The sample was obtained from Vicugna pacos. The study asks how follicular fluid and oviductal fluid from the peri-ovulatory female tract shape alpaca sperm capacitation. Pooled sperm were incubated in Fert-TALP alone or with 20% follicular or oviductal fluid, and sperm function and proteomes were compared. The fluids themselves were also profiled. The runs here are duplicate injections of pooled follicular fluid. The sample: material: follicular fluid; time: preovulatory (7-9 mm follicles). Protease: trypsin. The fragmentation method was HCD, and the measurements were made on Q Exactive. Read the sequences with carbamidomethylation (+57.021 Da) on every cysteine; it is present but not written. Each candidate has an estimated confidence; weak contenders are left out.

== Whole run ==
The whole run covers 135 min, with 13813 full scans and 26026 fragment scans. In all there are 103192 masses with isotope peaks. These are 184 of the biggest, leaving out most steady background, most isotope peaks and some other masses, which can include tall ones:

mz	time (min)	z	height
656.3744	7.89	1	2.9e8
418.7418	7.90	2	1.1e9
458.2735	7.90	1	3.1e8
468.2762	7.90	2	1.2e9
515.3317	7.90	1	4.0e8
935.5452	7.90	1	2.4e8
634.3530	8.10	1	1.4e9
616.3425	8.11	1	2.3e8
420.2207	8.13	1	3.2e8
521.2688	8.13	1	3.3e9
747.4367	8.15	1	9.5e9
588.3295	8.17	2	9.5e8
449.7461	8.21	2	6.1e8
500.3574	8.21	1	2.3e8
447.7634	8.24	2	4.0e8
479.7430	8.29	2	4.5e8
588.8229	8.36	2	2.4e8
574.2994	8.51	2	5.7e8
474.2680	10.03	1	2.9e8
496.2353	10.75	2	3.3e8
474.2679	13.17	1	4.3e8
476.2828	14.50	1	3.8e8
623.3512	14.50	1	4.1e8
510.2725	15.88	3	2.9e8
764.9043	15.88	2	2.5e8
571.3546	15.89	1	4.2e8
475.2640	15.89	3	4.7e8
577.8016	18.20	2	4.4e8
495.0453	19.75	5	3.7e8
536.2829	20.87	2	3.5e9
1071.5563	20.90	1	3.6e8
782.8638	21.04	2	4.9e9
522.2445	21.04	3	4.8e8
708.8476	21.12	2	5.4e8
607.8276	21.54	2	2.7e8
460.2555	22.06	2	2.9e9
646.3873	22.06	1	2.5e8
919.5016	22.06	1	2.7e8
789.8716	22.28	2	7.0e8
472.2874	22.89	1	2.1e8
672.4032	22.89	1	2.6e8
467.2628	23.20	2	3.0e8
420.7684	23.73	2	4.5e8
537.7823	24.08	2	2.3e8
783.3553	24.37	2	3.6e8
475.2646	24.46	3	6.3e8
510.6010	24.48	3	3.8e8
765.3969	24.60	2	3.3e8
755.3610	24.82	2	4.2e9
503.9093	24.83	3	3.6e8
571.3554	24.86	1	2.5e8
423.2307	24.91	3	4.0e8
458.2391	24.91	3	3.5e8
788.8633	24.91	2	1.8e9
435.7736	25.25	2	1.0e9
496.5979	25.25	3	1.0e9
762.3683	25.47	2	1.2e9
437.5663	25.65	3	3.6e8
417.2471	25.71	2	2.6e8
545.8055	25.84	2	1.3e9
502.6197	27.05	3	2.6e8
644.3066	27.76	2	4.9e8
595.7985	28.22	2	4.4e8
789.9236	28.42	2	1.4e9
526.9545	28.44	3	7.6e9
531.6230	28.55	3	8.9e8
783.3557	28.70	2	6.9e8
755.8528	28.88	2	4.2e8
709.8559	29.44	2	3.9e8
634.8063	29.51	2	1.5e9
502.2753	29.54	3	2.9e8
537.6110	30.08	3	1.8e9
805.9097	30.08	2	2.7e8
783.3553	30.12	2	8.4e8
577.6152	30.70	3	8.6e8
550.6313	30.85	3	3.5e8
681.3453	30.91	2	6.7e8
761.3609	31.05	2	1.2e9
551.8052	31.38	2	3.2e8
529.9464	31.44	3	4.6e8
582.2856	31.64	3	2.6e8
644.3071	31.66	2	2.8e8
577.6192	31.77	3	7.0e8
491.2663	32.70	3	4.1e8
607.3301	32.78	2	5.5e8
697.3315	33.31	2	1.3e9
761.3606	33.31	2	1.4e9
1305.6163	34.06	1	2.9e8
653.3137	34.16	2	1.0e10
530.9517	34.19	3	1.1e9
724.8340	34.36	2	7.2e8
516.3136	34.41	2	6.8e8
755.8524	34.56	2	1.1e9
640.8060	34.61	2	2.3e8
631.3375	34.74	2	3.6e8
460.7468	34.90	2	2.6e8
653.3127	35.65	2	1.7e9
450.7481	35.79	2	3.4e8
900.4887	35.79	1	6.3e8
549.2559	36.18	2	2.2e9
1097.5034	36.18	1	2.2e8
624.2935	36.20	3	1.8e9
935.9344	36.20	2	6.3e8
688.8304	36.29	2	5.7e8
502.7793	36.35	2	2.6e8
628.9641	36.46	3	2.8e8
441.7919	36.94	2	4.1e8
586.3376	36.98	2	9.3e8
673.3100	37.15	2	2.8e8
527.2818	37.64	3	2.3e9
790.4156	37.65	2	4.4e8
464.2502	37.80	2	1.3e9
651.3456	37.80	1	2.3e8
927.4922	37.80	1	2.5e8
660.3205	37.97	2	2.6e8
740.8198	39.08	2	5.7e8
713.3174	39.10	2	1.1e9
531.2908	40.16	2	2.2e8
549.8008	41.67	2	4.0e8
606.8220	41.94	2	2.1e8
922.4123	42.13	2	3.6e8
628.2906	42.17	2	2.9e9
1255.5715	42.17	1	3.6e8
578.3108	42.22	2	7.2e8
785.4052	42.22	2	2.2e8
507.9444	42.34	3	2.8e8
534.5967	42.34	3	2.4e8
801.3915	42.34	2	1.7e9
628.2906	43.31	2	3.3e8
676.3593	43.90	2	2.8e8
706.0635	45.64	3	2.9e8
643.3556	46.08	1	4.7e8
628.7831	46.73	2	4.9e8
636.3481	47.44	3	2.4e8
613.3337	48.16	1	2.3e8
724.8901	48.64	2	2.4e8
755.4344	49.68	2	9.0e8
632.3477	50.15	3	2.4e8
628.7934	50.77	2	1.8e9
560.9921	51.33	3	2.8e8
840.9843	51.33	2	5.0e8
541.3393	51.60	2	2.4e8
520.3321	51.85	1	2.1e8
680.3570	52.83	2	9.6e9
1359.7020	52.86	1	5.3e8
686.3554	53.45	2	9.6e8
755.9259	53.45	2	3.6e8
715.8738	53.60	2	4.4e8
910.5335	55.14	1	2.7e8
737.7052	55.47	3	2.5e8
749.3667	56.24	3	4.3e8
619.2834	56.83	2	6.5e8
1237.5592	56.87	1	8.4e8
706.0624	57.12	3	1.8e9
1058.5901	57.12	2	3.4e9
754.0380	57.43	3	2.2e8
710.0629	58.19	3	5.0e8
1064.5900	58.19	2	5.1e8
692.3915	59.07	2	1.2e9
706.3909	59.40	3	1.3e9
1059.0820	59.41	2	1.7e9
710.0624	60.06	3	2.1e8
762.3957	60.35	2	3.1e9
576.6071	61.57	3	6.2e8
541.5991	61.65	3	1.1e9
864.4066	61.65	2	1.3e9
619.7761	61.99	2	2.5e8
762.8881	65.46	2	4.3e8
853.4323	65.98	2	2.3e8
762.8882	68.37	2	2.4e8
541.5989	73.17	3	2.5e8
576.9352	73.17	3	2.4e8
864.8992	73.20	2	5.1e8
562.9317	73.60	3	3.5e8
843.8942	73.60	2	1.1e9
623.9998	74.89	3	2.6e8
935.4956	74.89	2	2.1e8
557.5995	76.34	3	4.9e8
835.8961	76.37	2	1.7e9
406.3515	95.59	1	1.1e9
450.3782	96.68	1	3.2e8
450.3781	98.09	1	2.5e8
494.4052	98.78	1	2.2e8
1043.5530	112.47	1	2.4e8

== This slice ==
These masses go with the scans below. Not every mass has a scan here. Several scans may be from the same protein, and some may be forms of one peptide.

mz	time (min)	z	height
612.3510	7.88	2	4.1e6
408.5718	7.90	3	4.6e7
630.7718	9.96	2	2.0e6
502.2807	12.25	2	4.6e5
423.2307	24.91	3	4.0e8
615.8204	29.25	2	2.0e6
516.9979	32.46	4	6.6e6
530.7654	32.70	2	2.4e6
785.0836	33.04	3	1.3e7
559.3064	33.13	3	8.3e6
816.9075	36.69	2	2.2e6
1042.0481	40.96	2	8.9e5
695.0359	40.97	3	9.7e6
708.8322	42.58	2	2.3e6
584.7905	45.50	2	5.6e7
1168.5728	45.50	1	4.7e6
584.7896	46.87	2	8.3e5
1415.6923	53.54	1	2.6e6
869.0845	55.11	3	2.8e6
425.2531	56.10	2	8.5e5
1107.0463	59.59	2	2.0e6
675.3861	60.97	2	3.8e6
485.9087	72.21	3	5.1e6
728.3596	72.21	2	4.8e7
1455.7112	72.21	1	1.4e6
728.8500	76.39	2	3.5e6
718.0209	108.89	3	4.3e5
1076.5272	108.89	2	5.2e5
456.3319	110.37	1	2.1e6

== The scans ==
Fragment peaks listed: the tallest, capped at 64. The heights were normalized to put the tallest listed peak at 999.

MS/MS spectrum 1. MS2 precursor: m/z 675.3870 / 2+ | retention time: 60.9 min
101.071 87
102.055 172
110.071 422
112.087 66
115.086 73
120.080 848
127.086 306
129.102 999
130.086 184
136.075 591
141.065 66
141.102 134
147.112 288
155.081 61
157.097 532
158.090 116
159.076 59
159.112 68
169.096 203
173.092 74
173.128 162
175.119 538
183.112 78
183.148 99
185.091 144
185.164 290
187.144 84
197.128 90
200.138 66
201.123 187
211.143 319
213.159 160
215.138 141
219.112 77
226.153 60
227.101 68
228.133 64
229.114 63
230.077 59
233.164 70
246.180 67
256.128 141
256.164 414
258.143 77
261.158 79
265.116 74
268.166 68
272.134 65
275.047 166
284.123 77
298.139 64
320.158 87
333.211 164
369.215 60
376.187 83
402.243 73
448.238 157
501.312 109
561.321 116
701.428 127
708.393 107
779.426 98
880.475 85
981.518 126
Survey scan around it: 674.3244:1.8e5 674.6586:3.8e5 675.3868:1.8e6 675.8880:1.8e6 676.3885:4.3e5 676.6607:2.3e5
Peak identities: 129.10: a2, 120.08: Imm-F, 157.10: b2, 256.16: b3, 147.11: y1, 130.09: y1-NH3, 333.21: y3, 448.24: y4, 981.52: y9, 561.32: y5, 708.39: y6, 779.43: y7, 320.16: internal TAF, 880.48: y8, 376.19: internal FLD, 246.18: y2
Ranked matches:
* GVVLTTAFLDSVK (confident)

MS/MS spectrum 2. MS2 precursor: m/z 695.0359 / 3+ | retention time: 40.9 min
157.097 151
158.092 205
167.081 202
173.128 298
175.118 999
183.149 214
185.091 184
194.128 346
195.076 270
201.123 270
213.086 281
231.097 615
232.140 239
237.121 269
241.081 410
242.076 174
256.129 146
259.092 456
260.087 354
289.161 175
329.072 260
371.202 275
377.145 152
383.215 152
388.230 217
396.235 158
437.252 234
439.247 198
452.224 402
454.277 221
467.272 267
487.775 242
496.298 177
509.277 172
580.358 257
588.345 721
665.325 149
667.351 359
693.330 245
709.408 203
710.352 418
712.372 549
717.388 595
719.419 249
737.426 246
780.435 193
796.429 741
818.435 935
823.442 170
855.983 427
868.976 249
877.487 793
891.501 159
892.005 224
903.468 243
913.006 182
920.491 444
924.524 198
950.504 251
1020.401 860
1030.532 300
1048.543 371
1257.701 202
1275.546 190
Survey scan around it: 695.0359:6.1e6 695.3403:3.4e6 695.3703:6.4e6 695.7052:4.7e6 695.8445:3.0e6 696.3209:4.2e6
Peak identities: none
Ranked matches: no reliable match

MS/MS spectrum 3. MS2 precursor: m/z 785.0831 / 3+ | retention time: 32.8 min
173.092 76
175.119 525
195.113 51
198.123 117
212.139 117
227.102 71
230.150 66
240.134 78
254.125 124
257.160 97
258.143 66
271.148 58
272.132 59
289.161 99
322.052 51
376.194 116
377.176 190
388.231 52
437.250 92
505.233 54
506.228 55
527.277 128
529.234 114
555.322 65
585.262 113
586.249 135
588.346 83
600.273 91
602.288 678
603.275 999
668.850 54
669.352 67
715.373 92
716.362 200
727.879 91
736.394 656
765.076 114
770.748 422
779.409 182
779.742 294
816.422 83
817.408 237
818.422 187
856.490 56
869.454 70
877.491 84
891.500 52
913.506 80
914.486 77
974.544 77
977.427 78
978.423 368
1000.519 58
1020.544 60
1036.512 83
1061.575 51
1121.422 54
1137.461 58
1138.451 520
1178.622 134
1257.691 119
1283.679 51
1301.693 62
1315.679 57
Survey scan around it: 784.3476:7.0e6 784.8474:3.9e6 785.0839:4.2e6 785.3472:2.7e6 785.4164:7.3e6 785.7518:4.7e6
Peak identities: 175.12: y1, 779.74: p-NH3+++ isotope, 779.41: p-NH3+++, 527.28: b9++, 254.13: b2-NH3, 529.23: b4, 600.27: b5, 877.49: y16++, 1036.51: b9-NH3, 669.35: b12++ isotope, 1000.52: y9-NH3, 271.15: b2, 668.85: b12++, 1283.68: y12-NH3
Ranked matches:
* NREEAPSLRPVSPPISK(+43.01)GGYR (doubtful)

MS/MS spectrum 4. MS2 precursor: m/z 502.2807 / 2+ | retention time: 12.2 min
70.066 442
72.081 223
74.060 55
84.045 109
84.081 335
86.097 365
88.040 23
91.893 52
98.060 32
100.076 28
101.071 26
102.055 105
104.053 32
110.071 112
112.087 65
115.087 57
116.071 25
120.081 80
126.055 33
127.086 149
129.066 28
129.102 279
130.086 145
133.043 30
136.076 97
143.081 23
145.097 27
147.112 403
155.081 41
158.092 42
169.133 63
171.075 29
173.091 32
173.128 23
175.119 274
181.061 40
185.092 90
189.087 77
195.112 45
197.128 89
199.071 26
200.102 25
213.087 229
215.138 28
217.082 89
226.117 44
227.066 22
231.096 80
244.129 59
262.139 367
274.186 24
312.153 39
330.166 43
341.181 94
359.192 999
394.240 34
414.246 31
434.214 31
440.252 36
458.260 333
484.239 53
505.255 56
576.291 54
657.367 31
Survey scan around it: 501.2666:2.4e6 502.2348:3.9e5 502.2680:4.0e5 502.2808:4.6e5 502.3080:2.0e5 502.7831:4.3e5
Peak identities: none
Ranked matches: none found

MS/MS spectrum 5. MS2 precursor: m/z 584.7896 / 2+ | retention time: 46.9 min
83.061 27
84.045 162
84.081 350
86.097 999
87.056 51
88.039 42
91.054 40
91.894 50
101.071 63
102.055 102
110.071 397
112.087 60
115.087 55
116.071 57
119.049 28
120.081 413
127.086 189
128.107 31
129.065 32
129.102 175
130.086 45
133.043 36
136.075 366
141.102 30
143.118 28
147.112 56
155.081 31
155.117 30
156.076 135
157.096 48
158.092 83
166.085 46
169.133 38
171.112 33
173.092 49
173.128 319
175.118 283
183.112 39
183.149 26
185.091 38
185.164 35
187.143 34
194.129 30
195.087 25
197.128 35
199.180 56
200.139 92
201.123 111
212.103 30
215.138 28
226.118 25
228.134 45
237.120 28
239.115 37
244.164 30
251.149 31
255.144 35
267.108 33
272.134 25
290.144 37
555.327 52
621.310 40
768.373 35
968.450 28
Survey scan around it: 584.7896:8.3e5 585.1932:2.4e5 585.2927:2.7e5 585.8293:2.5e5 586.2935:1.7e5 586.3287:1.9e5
Peak identities: 86.10: Imm-L/I, 120.08: Imm-F, 173.13: a2, 175.12: y1, 84.05: Imm-E-H2O, 201.12: b2, 102.06: Imm-E, 158.09: y1-NH3, 101.07: Imm-Q, 112.09: Imm-R-NH3, 621.31: y6, 183.11: b2-H2O, 768.37: y7, 968.45: y9, 272.13: y3-NH3
Ranked matches:
* SIEAFGQFGGR (fairly confident)

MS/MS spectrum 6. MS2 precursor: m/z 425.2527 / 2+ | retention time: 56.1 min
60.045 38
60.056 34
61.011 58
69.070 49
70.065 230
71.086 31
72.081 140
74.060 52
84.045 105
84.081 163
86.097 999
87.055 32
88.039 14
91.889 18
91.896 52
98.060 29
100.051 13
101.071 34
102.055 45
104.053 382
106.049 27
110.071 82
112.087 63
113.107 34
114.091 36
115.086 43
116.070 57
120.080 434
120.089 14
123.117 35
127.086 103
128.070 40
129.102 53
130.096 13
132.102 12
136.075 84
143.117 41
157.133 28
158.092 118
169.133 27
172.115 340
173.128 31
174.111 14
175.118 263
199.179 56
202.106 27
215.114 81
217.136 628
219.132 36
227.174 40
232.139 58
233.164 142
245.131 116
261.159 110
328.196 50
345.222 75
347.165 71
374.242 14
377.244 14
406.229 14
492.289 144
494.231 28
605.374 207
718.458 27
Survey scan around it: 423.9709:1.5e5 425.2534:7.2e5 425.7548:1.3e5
Peak identities: 86.10: Imm-L/I, 217.14: a2, 120.08: Imm-F, 104.05: Imm-M, 175.12: y1, 605.37: y5, 492.29: y4, 233.16: internal LF-CO, 158.09: y1-NH3, 245.13: b2, 261.16: internal LF, 215.11: y2-NH3, 345.22: y3, 112.09: Imm-R-NH3, 232.14: y2, 199.18: internal LL-CO, 328.20: y3-NH3, 227.17: internal LL, 718.46: y6, 374.24: internal LLF
Ranked matches:
* MLLFLGR (confident)

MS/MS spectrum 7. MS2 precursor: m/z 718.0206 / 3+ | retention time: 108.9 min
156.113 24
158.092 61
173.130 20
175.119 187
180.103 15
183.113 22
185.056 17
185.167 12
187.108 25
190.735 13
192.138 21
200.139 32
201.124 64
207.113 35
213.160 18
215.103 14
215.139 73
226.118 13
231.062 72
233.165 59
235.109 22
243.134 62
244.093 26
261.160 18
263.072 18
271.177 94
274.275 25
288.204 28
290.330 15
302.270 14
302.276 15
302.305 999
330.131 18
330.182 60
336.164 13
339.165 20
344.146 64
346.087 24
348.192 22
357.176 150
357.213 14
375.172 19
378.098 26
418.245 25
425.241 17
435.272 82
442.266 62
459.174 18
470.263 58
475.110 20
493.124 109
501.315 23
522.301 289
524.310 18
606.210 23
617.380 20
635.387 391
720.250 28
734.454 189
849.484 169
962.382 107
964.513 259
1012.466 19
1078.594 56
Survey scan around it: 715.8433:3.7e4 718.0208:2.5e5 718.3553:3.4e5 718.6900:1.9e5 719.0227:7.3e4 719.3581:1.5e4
Peak identities: 635.39: y5, 522.30: y4, 964.51: y8, 734.45: y6, 175.12: y1, 849.48: y7, 357.18: b3, 493.12: internal M(+15.99)DDD, 962.38: b8, 271.18: y2-NH3, 435.27: y3, 215.14: a2, 231.06: internal DD, 344.15: internal DDL, 201.12: internal IS, 442.27: a4, 243.13: b2, 158.09: y1-NH3, 330.18: internal ISF-H2O, 233.17: internal FI-CO, 470.26: b4, 207.11: internal SF-CO, 288.20: y2, 378.10: internal M(+15.99)DD, 244.09: internal EN, 418.25: y3-NH3, 187.11: internal DV-CO, 346.09: internal DDD, 235.11: internal SF, 348.19: internal ISF, 183.11: internal IS-H2O, 173.13: internal IS-CO, 339.17: b3-H2O, 617.38: y5-H2O, 375.17: internal NIM(+15.99), 213.16: internal VI, 263.07: internal M(+15.99)D, 330.13: internal DDV, 459.17: internal DDDL, 261.16: internal FI, 425.24: y7++, 215.10: internal DV, 185.17: internal VI-CO
Ranked matches:
* IENIM(+15.99)DDDLIDDVISFIR (confident)

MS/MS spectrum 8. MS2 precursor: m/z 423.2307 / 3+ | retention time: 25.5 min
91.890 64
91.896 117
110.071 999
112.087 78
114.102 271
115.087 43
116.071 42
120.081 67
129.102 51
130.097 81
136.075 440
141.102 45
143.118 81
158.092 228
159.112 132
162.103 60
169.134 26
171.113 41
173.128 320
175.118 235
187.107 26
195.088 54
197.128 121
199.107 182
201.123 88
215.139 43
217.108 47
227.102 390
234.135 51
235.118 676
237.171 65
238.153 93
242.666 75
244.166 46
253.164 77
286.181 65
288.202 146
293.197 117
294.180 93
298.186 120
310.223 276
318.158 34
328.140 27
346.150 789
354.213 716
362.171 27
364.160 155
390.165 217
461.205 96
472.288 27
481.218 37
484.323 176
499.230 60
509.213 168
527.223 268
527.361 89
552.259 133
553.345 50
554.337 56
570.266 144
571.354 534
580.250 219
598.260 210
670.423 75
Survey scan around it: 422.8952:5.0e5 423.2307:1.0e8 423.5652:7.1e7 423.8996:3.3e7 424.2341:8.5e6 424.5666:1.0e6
Peak identities: none
Ranked matches: no peptide assigned

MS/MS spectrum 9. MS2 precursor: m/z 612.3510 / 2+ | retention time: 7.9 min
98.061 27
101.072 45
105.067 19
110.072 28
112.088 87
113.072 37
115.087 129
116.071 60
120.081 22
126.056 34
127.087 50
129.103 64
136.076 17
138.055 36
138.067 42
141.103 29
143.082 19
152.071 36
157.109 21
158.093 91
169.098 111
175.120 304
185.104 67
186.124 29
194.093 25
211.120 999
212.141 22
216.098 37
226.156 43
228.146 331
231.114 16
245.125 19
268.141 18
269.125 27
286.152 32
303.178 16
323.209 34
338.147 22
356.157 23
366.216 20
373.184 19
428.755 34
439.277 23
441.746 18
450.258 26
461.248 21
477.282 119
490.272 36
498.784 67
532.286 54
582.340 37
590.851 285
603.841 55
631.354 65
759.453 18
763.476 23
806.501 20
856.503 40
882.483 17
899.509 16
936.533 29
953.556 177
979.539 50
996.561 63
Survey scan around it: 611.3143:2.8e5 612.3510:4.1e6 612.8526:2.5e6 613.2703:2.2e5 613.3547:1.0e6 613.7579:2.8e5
Peak identities: 211.12: b2-NH3, 228.15: b2, 175.12: y1, 115.09: internal AA-CO, 158.09: y1-NH3, 112.09: Imm-R-NH3, 498.78: y9++, 631.35: y6, 996.56: y9, 603.84: p-NH3++, 532.29: y5, 979.54: y9-NH3, 101.07: Imm-Q, 216.10: internal SQ, 490.27: y9-NH3++, 286.15: y2-NH3, 450.26: y8++, 461.25: y4, 157.11: y1-H2O, 366.22: internal PPK(+43.01), 143.08: internal AA, 373.18: y3-NH3, 441.75: y8-NH3++, 882.48: y8-NH3, 303.18: y2, 899.51: y8
Ranked matches:
* ARPPK(+43.01)VAASQR (leaning)

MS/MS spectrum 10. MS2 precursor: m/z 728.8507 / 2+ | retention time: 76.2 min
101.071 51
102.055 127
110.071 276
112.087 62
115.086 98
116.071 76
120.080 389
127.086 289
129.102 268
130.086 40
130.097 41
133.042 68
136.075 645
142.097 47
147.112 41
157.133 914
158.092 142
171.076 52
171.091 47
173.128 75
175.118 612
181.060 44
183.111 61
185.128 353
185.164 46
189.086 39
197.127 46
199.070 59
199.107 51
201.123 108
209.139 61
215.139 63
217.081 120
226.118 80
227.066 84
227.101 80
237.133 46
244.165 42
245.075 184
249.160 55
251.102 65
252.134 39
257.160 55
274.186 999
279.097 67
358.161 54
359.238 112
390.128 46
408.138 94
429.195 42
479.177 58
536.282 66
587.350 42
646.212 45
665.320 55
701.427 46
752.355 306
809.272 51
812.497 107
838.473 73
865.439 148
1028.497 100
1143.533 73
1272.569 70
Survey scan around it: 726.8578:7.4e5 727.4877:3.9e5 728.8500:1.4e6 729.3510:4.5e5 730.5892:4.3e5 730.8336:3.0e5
Peak identities: 274.19: y2, 157.13: a2, 136.08: Imm-Y, 175.12: y1, 120.08: Imm-F, 185.13: b2, 752.36: y6, 245.08: internal ED, 865.44: y7, 158.09: y1-NH3, 102.06: Imm-E, 217.08: internal SE, 201.12: internal IS, 1028.50: y8, 408.14: internal EDY, 227.07: internal ED-H2O, 173.13: internal IS-CO, 1143.53: y9, 1272.57: y10, 279.10: internal DY, 536.28: y4, 251.10: internal DY-CO, 112.09: Imm-R-NH3, 183.11: internal IS-H2O, 199.07: internal SE-H2O, 479.18: internal SEFN(+0.98), 257.16: y2-NH3, 665.32: y5, 358.16: internal IED, 390.13: internal EDY-H2O, 429.20: b4, 189.09: internal SE-CO
Ranked matches:
* AIEDYISEFN(+0.98)VR (confident)

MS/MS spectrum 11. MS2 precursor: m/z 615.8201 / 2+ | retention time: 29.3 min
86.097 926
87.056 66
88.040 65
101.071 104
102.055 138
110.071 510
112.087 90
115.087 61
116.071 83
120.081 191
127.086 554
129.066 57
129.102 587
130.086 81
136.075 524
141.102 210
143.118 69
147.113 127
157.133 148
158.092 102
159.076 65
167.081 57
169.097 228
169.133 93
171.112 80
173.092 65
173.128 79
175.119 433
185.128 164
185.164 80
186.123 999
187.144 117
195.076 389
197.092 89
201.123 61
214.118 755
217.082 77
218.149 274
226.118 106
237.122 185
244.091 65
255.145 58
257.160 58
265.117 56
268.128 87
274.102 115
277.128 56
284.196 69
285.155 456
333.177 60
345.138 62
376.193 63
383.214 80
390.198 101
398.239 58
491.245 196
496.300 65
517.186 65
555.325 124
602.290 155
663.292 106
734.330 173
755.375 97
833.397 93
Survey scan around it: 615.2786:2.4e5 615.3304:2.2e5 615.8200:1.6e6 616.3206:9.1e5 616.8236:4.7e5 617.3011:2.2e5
Peak identities: 186.12: a2, 86.10: Imm-L/I, 214.12: b2, 129.10: y1-H2O, 285.16: b3, 218.15: y2, 491.25: y5, 734.33: y8, 185.13: internal AL, 157.13: internal AL-CO, 147.11: y1, 274.10: internal GDT, 663.29: y7, 101.07: internal AG-CO, 390.20: y4, 833.40: y9, 197.09: b2-NH3, 268.13: b3-NH3, 130.09: y1-NH3, 171.11: internal VA, 217.08: internal DT, 143.12: internal VA-CO, 284.20: internal VAL, 87.06: a1, 88.04: Imm-D, 159.08: internal TG, 244.09: internal AGD, 345.14: internal AGDT, 201.12: y2-NH3, 333.18: y3, 398.24: b4, 257.16: a3, 129.07: internal AG
Ranked matches:
* NVALVAGDTGDAK (confident)

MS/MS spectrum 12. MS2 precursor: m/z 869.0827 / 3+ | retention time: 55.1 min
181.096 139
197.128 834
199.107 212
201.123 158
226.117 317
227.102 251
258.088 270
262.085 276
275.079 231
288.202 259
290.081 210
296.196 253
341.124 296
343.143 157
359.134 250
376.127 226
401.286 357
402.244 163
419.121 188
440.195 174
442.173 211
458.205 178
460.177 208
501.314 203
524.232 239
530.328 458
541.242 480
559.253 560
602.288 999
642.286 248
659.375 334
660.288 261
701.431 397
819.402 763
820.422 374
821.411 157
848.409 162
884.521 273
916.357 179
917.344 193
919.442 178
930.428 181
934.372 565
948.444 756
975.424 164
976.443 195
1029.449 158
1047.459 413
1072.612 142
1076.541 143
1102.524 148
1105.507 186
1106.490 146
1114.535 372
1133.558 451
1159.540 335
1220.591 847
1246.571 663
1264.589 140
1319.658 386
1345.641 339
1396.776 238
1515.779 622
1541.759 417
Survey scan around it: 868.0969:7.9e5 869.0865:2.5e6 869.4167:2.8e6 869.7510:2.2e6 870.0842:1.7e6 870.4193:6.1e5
Peak identities: none
Ranked matches: unknown

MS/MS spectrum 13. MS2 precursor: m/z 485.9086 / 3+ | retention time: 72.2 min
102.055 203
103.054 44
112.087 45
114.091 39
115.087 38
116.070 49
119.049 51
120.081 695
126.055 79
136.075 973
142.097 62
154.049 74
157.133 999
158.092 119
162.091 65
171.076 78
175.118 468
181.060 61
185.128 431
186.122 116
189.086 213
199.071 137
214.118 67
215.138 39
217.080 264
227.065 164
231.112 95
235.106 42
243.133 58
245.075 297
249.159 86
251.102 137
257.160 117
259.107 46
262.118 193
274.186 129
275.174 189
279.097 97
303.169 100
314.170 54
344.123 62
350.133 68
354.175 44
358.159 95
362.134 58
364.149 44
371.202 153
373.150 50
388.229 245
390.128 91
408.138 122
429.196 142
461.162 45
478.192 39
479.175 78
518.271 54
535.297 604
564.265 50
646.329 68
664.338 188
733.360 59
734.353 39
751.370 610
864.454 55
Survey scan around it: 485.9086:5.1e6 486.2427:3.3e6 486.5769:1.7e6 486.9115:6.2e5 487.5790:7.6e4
Against scan 10, this peptide measures about 0.98 Da lighter. The peaks in common include scan 10's b2, b4, y1 and y2. Shifted by that mass: scan 10's y4 to 535.30, y5 to 664.34, y6 to 751.37, y7 to 864.45.
Peak identities: 157.13: a2, 136.08: Imm-Y, 120.08: Imm-F, 751.37: y6, 535.30: y4, 175.12: y1, 185.13: b2, 245.08: internal ED, 217.08: internal SE, 388.23: y3, 189.09: internal SE-CO, 102.06: Imm-E, 262.12: internal FN, 664.34: y5, 227.07: internal ED-H2O, 371.20: y3-NH3, 429.20: b4, 251.10: internal DY-CO, 199.07: internal SE-H2O, 274.19: y2, 408.14: internal EDY, 158.09: y1-NH3, 257.16: y2-NH3, 186.12: internal NV-CO, 279.10: internal DY, 358.16: internal IED, 390.13: internal EDY-H2O, 646.33: y5-H2O, 214.12: internal NV, 733.36: y6-H2O, 243.13: internal IE, 864.45: y7, 314.17: b3, 518.27: y4-NH3, 112.09: Imm-R-NH3, 364.15: internal SEF, 478.19: internal SEFN, 215.14: internal IE-CO
Ranked matches:
* AIEDYISEFNVR (confident)

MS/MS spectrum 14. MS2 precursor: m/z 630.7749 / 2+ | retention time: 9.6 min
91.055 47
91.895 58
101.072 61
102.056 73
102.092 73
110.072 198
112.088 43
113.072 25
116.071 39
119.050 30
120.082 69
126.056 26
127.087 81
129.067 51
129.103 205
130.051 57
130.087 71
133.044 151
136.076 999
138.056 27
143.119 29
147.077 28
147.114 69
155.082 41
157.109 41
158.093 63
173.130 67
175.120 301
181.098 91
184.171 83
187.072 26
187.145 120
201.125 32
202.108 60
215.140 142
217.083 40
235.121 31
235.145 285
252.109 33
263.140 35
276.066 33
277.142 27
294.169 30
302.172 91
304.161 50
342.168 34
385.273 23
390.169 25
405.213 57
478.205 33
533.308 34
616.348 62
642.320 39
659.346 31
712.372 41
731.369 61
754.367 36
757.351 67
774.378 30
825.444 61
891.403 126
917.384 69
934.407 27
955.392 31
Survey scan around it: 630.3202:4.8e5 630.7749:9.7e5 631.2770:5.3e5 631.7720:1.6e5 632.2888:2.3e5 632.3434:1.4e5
Peak identities: none
Ranked matches: unknown

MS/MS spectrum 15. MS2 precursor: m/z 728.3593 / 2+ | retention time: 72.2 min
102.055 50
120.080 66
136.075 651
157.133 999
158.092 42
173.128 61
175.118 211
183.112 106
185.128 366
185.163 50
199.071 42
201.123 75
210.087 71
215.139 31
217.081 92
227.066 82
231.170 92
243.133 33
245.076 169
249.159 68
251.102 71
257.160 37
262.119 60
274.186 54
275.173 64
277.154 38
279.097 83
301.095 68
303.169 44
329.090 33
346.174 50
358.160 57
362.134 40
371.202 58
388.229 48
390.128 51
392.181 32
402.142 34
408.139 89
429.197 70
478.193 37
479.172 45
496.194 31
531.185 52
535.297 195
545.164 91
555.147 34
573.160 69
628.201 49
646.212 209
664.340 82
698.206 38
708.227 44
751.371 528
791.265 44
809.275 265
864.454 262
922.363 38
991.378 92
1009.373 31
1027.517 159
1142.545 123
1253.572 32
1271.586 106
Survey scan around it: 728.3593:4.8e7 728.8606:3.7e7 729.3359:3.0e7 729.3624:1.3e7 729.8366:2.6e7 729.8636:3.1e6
The same neutral mass as scan 13, at another charge and at about the same time. The peaks in common include scan 13's b4, y1, y2, y3, y4, y5, y6 and y7.
Peak identities: 157.13: a2, 136.08: Imm-Y, 751.37: y6, 185.13: b2, 864.45: y7, 175.12: y1, 535.30: y4, 245.08: internal ED, 1027.52: y8, 1142.55: y9, 183.11: internal IS-H2O, 1271.59: y10, 217.08: internal SE, 408.14: internal EDY, 279.10: internal DY, 227.07: internal ED-H2O, 664.34: y5, 201.12: internal IS, 251.10: internal DY-CO, 429.20: b4, 249.16: internal YI-CO, 120.08: Imm-F, 173.13: internal IS-CO, 262.12: internal FN, 371.20: y3-NH3, 358.16: internal IED, 274.19: y2, 390.13: internal EDY-H2O, 102.06: Imm-E, 388.23: y3, 158.09: y1-NH3, 199.07: internal SE-H2O, 277.15: internal YI, 257.16: y2-NH3, 478.19: internal SEFN, 243.13: internal IE, 1253.57: y10-H2O, 392.18: internal DYI, 215.14: internal IE-CO
Ranked matches:
* AIEDYISEFNVR (confident)

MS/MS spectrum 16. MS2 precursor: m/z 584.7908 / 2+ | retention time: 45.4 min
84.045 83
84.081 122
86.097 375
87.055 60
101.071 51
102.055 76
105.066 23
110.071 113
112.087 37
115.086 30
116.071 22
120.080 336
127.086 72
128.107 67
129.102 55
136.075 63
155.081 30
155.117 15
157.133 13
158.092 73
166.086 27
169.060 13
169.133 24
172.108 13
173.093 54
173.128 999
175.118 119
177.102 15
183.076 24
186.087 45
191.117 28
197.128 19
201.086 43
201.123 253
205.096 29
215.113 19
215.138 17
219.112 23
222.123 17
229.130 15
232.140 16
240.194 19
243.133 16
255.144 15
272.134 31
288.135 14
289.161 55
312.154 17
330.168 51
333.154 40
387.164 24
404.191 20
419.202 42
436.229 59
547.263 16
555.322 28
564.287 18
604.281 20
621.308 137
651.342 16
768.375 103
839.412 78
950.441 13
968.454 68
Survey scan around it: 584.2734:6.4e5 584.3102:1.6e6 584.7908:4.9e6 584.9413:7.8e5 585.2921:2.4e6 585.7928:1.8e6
Same precursor as scan 5. Shared peaks include that scan's b2, y1, y6, y7 and y9.
Peak identities: 173.13: a2, 86.10: Imm-L/I, 120.08: Imm-F, 201.12: b2, 621.31: y6, 175.12: y1, 768.38: y7, 84.05: Imm-E-H2O, 839.41: y8, 102.06: Imm-E, 158.09: y1-NH3, 968.45: y9, 436.23: y4, 289.16: y3, 173.09: internal EA-CO, 330.17: b3, 101.07: Imm-Q, 186.09: internal GQ, 201.09: internal EA, 419.20: y4-NH3, 333.15: internal FGQ, 112.09: Imm-R-NH3, 272.13: y3-NH3, 205.10: internal FG, 191.12: internal AF-CO, 183.08: internal EA-H2O, 219.11: internal AF, 604.28: y6-NH3, 404.19: internal AFGQ, 215.11: y2-NH3, 564.29: y5, 215.14: internal IE-CO, 312.15: b3-H2O, 243.13: internal IE, 547.26: y5-NH3, 232.14: y2, 177.10: internal FG-CO, 950.44: y9-H2O
Ranked matches:
* SIEAFGQFGGR (confident)

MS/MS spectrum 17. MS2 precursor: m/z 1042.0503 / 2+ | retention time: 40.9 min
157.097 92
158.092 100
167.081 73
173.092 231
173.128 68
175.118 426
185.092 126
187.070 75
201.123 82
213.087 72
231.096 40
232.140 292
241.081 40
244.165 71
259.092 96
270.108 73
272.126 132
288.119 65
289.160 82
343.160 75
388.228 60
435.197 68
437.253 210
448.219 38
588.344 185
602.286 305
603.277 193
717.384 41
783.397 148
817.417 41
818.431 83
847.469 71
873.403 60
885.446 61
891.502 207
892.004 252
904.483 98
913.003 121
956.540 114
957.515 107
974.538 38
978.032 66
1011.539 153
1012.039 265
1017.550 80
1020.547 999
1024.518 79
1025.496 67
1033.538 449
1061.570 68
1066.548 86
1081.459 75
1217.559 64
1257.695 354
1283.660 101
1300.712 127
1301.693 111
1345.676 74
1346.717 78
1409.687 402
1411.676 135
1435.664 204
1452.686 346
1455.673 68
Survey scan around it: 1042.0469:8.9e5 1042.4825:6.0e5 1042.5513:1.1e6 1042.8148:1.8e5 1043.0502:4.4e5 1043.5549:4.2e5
Peak identities: 1033.54: p-NH3++, 175.12: y1, 783.40: b7, 1300.71: y12, 913.00: y17++, 1283.66: y12-NH3, 158.09: y1-NH3, 904.48: y17-NH3++, 259.09: b2, 1066.55: b10, 1017.55: y9, 435.20: y4-NH3, 241.08: b2-H2O, 231.10: a2
Ranked matches:
* EEAPSLRPVSPPISK(+43.01)GGYR (tentative)

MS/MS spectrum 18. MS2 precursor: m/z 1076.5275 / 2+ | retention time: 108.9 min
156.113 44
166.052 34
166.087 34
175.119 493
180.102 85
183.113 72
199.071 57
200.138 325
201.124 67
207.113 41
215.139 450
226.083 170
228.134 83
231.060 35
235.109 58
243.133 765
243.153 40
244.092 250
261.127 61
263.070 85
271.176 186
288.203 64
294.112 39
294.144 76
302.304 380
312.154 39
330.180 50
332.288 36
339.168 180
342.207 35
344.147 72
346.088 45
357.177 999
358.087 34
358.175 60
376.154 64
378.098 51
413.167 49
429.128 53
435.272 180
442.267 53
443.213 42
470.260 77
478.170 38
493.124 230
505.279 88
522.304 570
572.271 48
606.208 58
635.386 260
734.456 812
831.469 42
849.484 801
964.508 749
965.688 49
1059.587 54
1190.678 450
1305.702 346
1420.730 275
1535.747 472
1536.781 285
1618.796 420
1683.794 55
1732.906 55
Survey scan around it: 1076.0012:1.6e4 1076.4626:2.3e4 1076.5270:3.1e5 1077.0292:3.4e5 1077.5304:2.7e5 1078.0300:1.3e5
The same neutral mass as scan 7, in a different charge state and at about the same time. The peaks in common include scan 7's y1, y2, y3, y4, y5, y6, y7 and y8.
Peak identities: 357.18: b3, 734.46: y6, 849.48: y7, 243.13: b2, 964.51: y8, 522.30: y4, 175.12: y1, 1535.75: y13, 215.14: a2, 1190.68: y10, 1618.80: y14-CH4SO, 1305.70: y11, 200.14: internal NI-CO, 1420.73: y12, 635.39: y5, 244.09: internal EN, 493.12: internal M(+15.99)DDD, 271.18: y2-NH3, 339.17: b3-H2O, 435.27: y3, 226.08: internal EN-H2O, 505.28: y4-NH3, 263.07: internal M(+15.99)D, 228.13: internal NI, 470.26: b4, 344.15: internal DDL, 183.11: internal IS-H2O, 201.12: internal IS, 288.20: y2, 376.15: internal IM(+15.99)D, 261.13: internal IM(+15.99), 235.11: internal SF, 1059.59: y9-H2O, 442.27: a4, 378.10: internal M(+15.99)DD, 346.09: internal DDD, 443.21: internal IDDV, 831.47: y7-H2O, 207.11: internal SF-CO, 231.06: internal DD
Ranked matches:
* IENIM(+15.99)DDDLIDDVISFIR (confident)

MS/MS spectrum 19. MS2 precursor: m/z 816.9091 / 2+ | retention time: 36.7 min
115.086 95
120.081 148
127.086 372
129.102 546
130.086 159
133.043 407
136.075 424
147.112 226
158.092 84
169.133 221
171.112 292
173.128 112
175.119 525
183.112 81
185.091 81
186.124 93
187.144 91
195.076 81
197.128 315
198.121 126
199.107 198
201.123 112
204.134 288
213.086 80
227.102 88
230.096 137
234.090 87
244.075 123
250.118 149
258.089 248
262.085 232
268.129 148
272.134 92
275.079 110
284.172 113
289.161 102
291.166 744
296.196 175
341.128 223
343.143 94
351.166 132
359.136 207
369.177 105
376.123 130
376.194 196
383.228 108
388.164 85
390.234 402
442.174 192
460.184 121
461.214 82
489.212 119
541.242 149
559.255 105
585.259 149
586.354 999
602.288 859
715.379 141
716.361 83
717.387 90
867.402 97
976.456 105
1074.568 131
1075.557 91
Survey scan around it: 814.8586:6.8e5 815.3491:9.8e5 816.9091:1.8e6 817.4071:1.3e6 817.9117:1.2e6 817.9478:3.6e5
Peak identities: 586.35: y6, 291.17: y3, 129.10: y1-H2O, 133.04: Imm-C(cam), 390.23: y4, 171.11: a2, 204.13: y2, 147.11: y1, 341.13: b3-H2O, 359.14: b3, 199.11: b2, 442.17: b4-H2O, 296.20: internal PVV, 130.09: y1-NH3, 541.24: b5-H2O, 1074.57: y10, 460.18: b4, 489.21: internal TCNI, 383.23: internal PVVS, 559.26: b5, 186.12: y2-H2O, 388.16: internal CNI
Ranked matches:
* TPCTVTCNIPVVSGK (confident)

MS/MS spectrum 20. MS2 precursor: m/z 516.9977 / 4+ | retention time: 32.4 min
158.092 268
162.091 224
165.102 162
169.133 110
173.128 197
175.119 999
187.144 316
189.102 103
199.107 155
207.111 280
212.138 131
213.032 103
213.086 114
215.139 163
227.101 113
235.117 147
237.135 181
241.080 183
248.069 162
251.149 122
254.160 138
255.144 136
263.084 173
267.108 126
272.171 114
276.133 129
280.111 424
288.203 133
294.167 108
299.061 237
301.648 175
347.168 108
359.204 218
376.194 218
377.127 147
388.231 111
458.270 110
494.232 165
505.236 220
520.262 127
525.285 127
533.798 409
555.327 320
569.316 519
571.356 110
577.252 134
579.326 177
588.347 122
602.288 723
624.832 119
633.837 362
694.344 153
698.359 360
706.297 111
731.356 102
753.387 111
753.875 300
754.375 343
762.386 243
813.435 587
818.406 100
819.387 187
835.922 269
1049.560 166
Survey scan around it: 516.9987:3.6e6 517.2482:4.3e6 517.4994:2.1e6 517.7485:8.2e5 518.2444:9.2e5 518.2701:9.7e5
Peak identities: 175.12: y1, 813.44: y6, 569.32: y9++, 533.80: y8++, 633.84: y10++, 698.36: y11++, 754.38: y12-NH3++ isotope, 753.88: y12-NH3++, 207.11: a2, 835.92: y13++, 158.09: y1-NH3, 762.39: y12++, 579.33: y4, 1049.56: y8-NH3, 248.07: internal SC, 377.13: b3-H2O, 235.12: internal PH, 254.16: internal PR, 288.20: y2, 276.13: internal FQ, 525.29: y8-NH3++, 624.83: y10-H2O++, 753.39: y12-H2O++
Ranked matches:
* FSCFQEEAPRPHYQLR (confident)

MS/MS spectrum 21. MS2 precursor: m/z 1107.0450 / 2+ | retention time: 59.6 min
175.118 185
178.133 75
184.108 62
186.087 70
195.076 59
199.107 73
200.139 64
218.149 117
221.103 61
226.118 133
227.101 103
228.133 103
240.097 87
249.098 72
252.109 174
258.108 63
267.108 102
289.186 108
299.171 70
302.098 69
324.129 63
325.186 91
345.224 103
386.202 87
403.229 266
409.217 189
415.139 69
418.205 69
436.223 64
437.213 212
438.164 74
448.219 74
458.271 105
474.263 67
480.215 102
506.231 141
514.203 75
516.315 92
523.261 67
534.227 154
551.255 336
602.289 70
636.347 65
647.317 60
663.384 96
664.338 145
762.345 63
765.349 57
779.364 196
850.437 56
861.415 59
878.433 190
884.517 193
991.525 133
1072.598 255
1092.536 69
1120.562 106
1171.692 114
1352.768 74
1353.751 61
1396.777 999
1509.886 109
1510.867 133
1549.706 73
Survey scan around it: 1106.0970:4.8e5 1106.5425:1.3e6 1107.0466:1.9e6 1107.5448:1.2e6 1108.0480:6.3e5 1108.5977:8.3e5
Peak identities: 551.26: b5, 403.23: y4, 437.21: b4, 779.36: b7, 878.43: b8, 409.22: a4, 534.23: b5-NH3, 664.34: b6, 991.53: b9, 218.15: y2, 289.19: y3, 1120.56: b10, 480.22: internal HNID, 663.38: y6, 516.32: y5, 386.20: y4-NH3, 1549.71: b14, 602.29: y11-H2O++, 299.17: internal INA, 302.10: internal EGN(+0.98), 1092.54: y10, 523.26: a5, 636.35: a6, 200.14: y2-H2O, 324.13: internal GEH, 762.35: b7-NH3, 647.32: b6-NH3, 861.42: b8-NH3, 850.44: a8
Ranked matches:
* LGEHNIDVLEGN(+0.98)EQFINAAK via the M+1 peak (tentative)
* LGEHNIDVLEGNEQ(+0.98)FINAAK via the M+1 peak (doubtful)

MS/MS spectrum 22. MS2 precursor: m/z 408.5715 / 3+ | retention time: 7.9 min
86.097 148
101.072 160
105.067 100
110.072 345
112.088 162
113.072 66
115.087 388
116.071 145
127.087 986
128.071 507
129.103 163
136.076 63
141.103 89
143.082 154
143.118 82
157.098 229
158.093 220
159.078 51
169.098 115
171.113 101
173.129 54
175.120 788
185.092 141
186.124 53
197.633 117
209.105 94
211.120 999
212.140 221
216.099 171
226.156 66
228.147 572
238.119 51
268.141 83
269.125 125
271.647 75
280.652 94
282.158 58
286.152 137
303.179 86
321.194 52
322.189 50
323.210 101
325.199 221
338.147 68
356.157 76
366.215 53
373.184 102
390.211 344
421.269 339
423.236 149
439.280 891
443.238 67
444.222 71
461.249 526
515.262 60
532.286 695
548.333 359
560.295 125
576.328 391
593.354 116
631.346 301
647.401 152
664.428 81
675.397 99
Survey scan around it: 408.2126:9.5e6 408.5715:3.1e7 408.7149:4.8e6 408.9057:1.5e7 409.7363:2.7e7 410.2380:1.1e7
Peak identities: none
Ranked matches: no peptide assigned

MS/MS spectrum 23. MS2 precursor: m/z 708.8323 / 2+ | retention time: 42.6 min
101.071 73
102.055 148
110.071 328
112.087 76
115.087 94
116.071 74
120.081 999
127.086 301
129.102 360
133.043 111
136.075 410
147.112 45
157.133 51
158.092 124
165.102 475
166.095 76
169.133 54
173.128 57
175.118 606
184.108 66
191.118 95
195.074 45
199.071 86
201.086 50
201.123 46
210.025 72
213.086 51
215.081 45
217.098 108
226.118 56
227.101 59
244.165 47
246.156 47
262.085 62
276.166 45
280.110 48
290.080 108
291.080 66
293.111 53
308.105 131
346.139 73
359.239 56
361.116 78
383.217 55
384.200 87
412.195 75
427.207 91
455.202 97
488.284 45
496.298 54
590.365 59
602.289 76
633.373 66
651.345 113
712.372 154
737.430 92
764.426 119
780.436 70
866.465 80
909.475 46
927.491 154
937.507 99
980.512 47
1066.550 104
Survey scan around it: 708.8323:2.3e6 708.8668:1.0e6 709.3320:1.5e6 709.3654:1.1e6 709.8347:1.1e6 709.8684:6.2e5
Peak identities: 120.08: Imm-F, 175.12: y1, 102.06: Imm-E, 308.11: b2, 158.09: y1-NH3, 133.04: Imm-C(cam), 361.12: internal CEA, 112.09: Imm-R-NH3, 780.44: y6, 280.11: a2, 980.51: y8, 909.48: y7, 276.17: y2
Ranked matches:
* FCEAEFSVK(+43.01)TR (leaning)

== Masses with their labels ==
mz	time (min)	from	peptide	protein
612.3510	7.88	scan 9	ARPPK(+43.01)VAASQR (uncertain)	FGB, if the peptide is right
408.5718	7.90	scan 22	no label	-
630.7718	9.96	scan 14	no label	-
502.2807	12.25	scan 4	no label	-
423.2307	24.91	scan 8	no label	-
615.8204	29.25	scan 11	NVALVAGDTGDAK	ECM1
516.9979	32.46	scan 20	FSCFQEEAPRPHYQLR	ECM1
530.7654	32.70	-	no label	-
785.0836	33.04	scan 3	NREEAPSLRPVSPPISK(+43.01)GGYR (only a guess)	FGB, if the peptide is right
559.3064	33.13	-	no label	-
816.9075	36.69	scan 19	TPCTVTCNIPVVSGK	FGB
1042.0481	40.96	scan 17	EEAPSLRPVSPPISK(+43.01)GGYR (only a guess)	FGB, if the peptide is right
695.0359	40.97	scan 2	no label	-
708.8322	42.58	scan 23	FCEAEFSVK(+43.01)TR (uncertain)	ECM1, if the peptide is right
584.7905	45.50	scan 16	SIEAFGQFGGR	Complement component C9 (A0A6I9IAN7)
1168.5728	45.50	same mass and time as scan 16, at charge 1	SIEAFGQFGGR	Complement component C9 (A0A6I9IAN7)
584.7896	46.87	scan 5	SIEAFGQFGGR	Complement component C9 (A0A6I9IAN7)
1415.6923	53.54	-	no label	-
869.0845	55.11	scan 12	no label	-
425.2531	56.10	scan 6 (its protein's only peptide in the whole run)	MLLFLGR	SERPINA10 (rests on one peptide)
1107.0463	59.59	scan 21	LGEHNIDVLEGN(+0.98)EQFINAAK via the M+1 peak (uncertain)	Trypsin (P00761) of Sus scrofa, a contaminant
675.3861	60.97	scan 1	GVVLTTAFLDSVK	Complement component C9 (A0A6I9IAN7)
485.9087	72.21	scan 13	AIEDYISEFNVR	Complement component C9 (A0A6I9IAN7)
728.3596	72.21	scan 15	AIEDYISEFNVR	Complement component C9 (A0A6I9IAN7)
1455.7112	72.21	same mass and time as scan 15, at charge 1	AIEDYISEFNVR	Complement component C9 (A0A6I9IAN7)
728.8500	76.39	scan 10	AIEDYISEFN(+0.98)VR	Complement component C9 (A0A6I9IAN7)
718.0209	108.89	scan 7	IENIM(+15.99)DDDLIDDVISFIR	Complement component C9 (A0A6I9IAN7)
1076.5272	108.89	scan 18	IENIM(+15.99)DDDLIDDVISFIR	Complement component C9 (A0A6I9IAN7)
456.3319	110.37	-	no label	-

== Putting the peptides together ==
- Scans 1, 5, 7, 10, 13, 15, 16 and 18: 4 peptides of Complement component C9 (C9, A0A6I9IAN7). These scans cover residues 98-108, 349-361, 449-466 and 534-545 of its 619 residues.
- Scans 11 and 20: 2 peptides of Extracellular matrix protein 1 isoform X1 (ECM1, A0ABM5C264). These scans cover residues 291-306 and 530-542 of its 564 residues. Scan 23 may belong here too.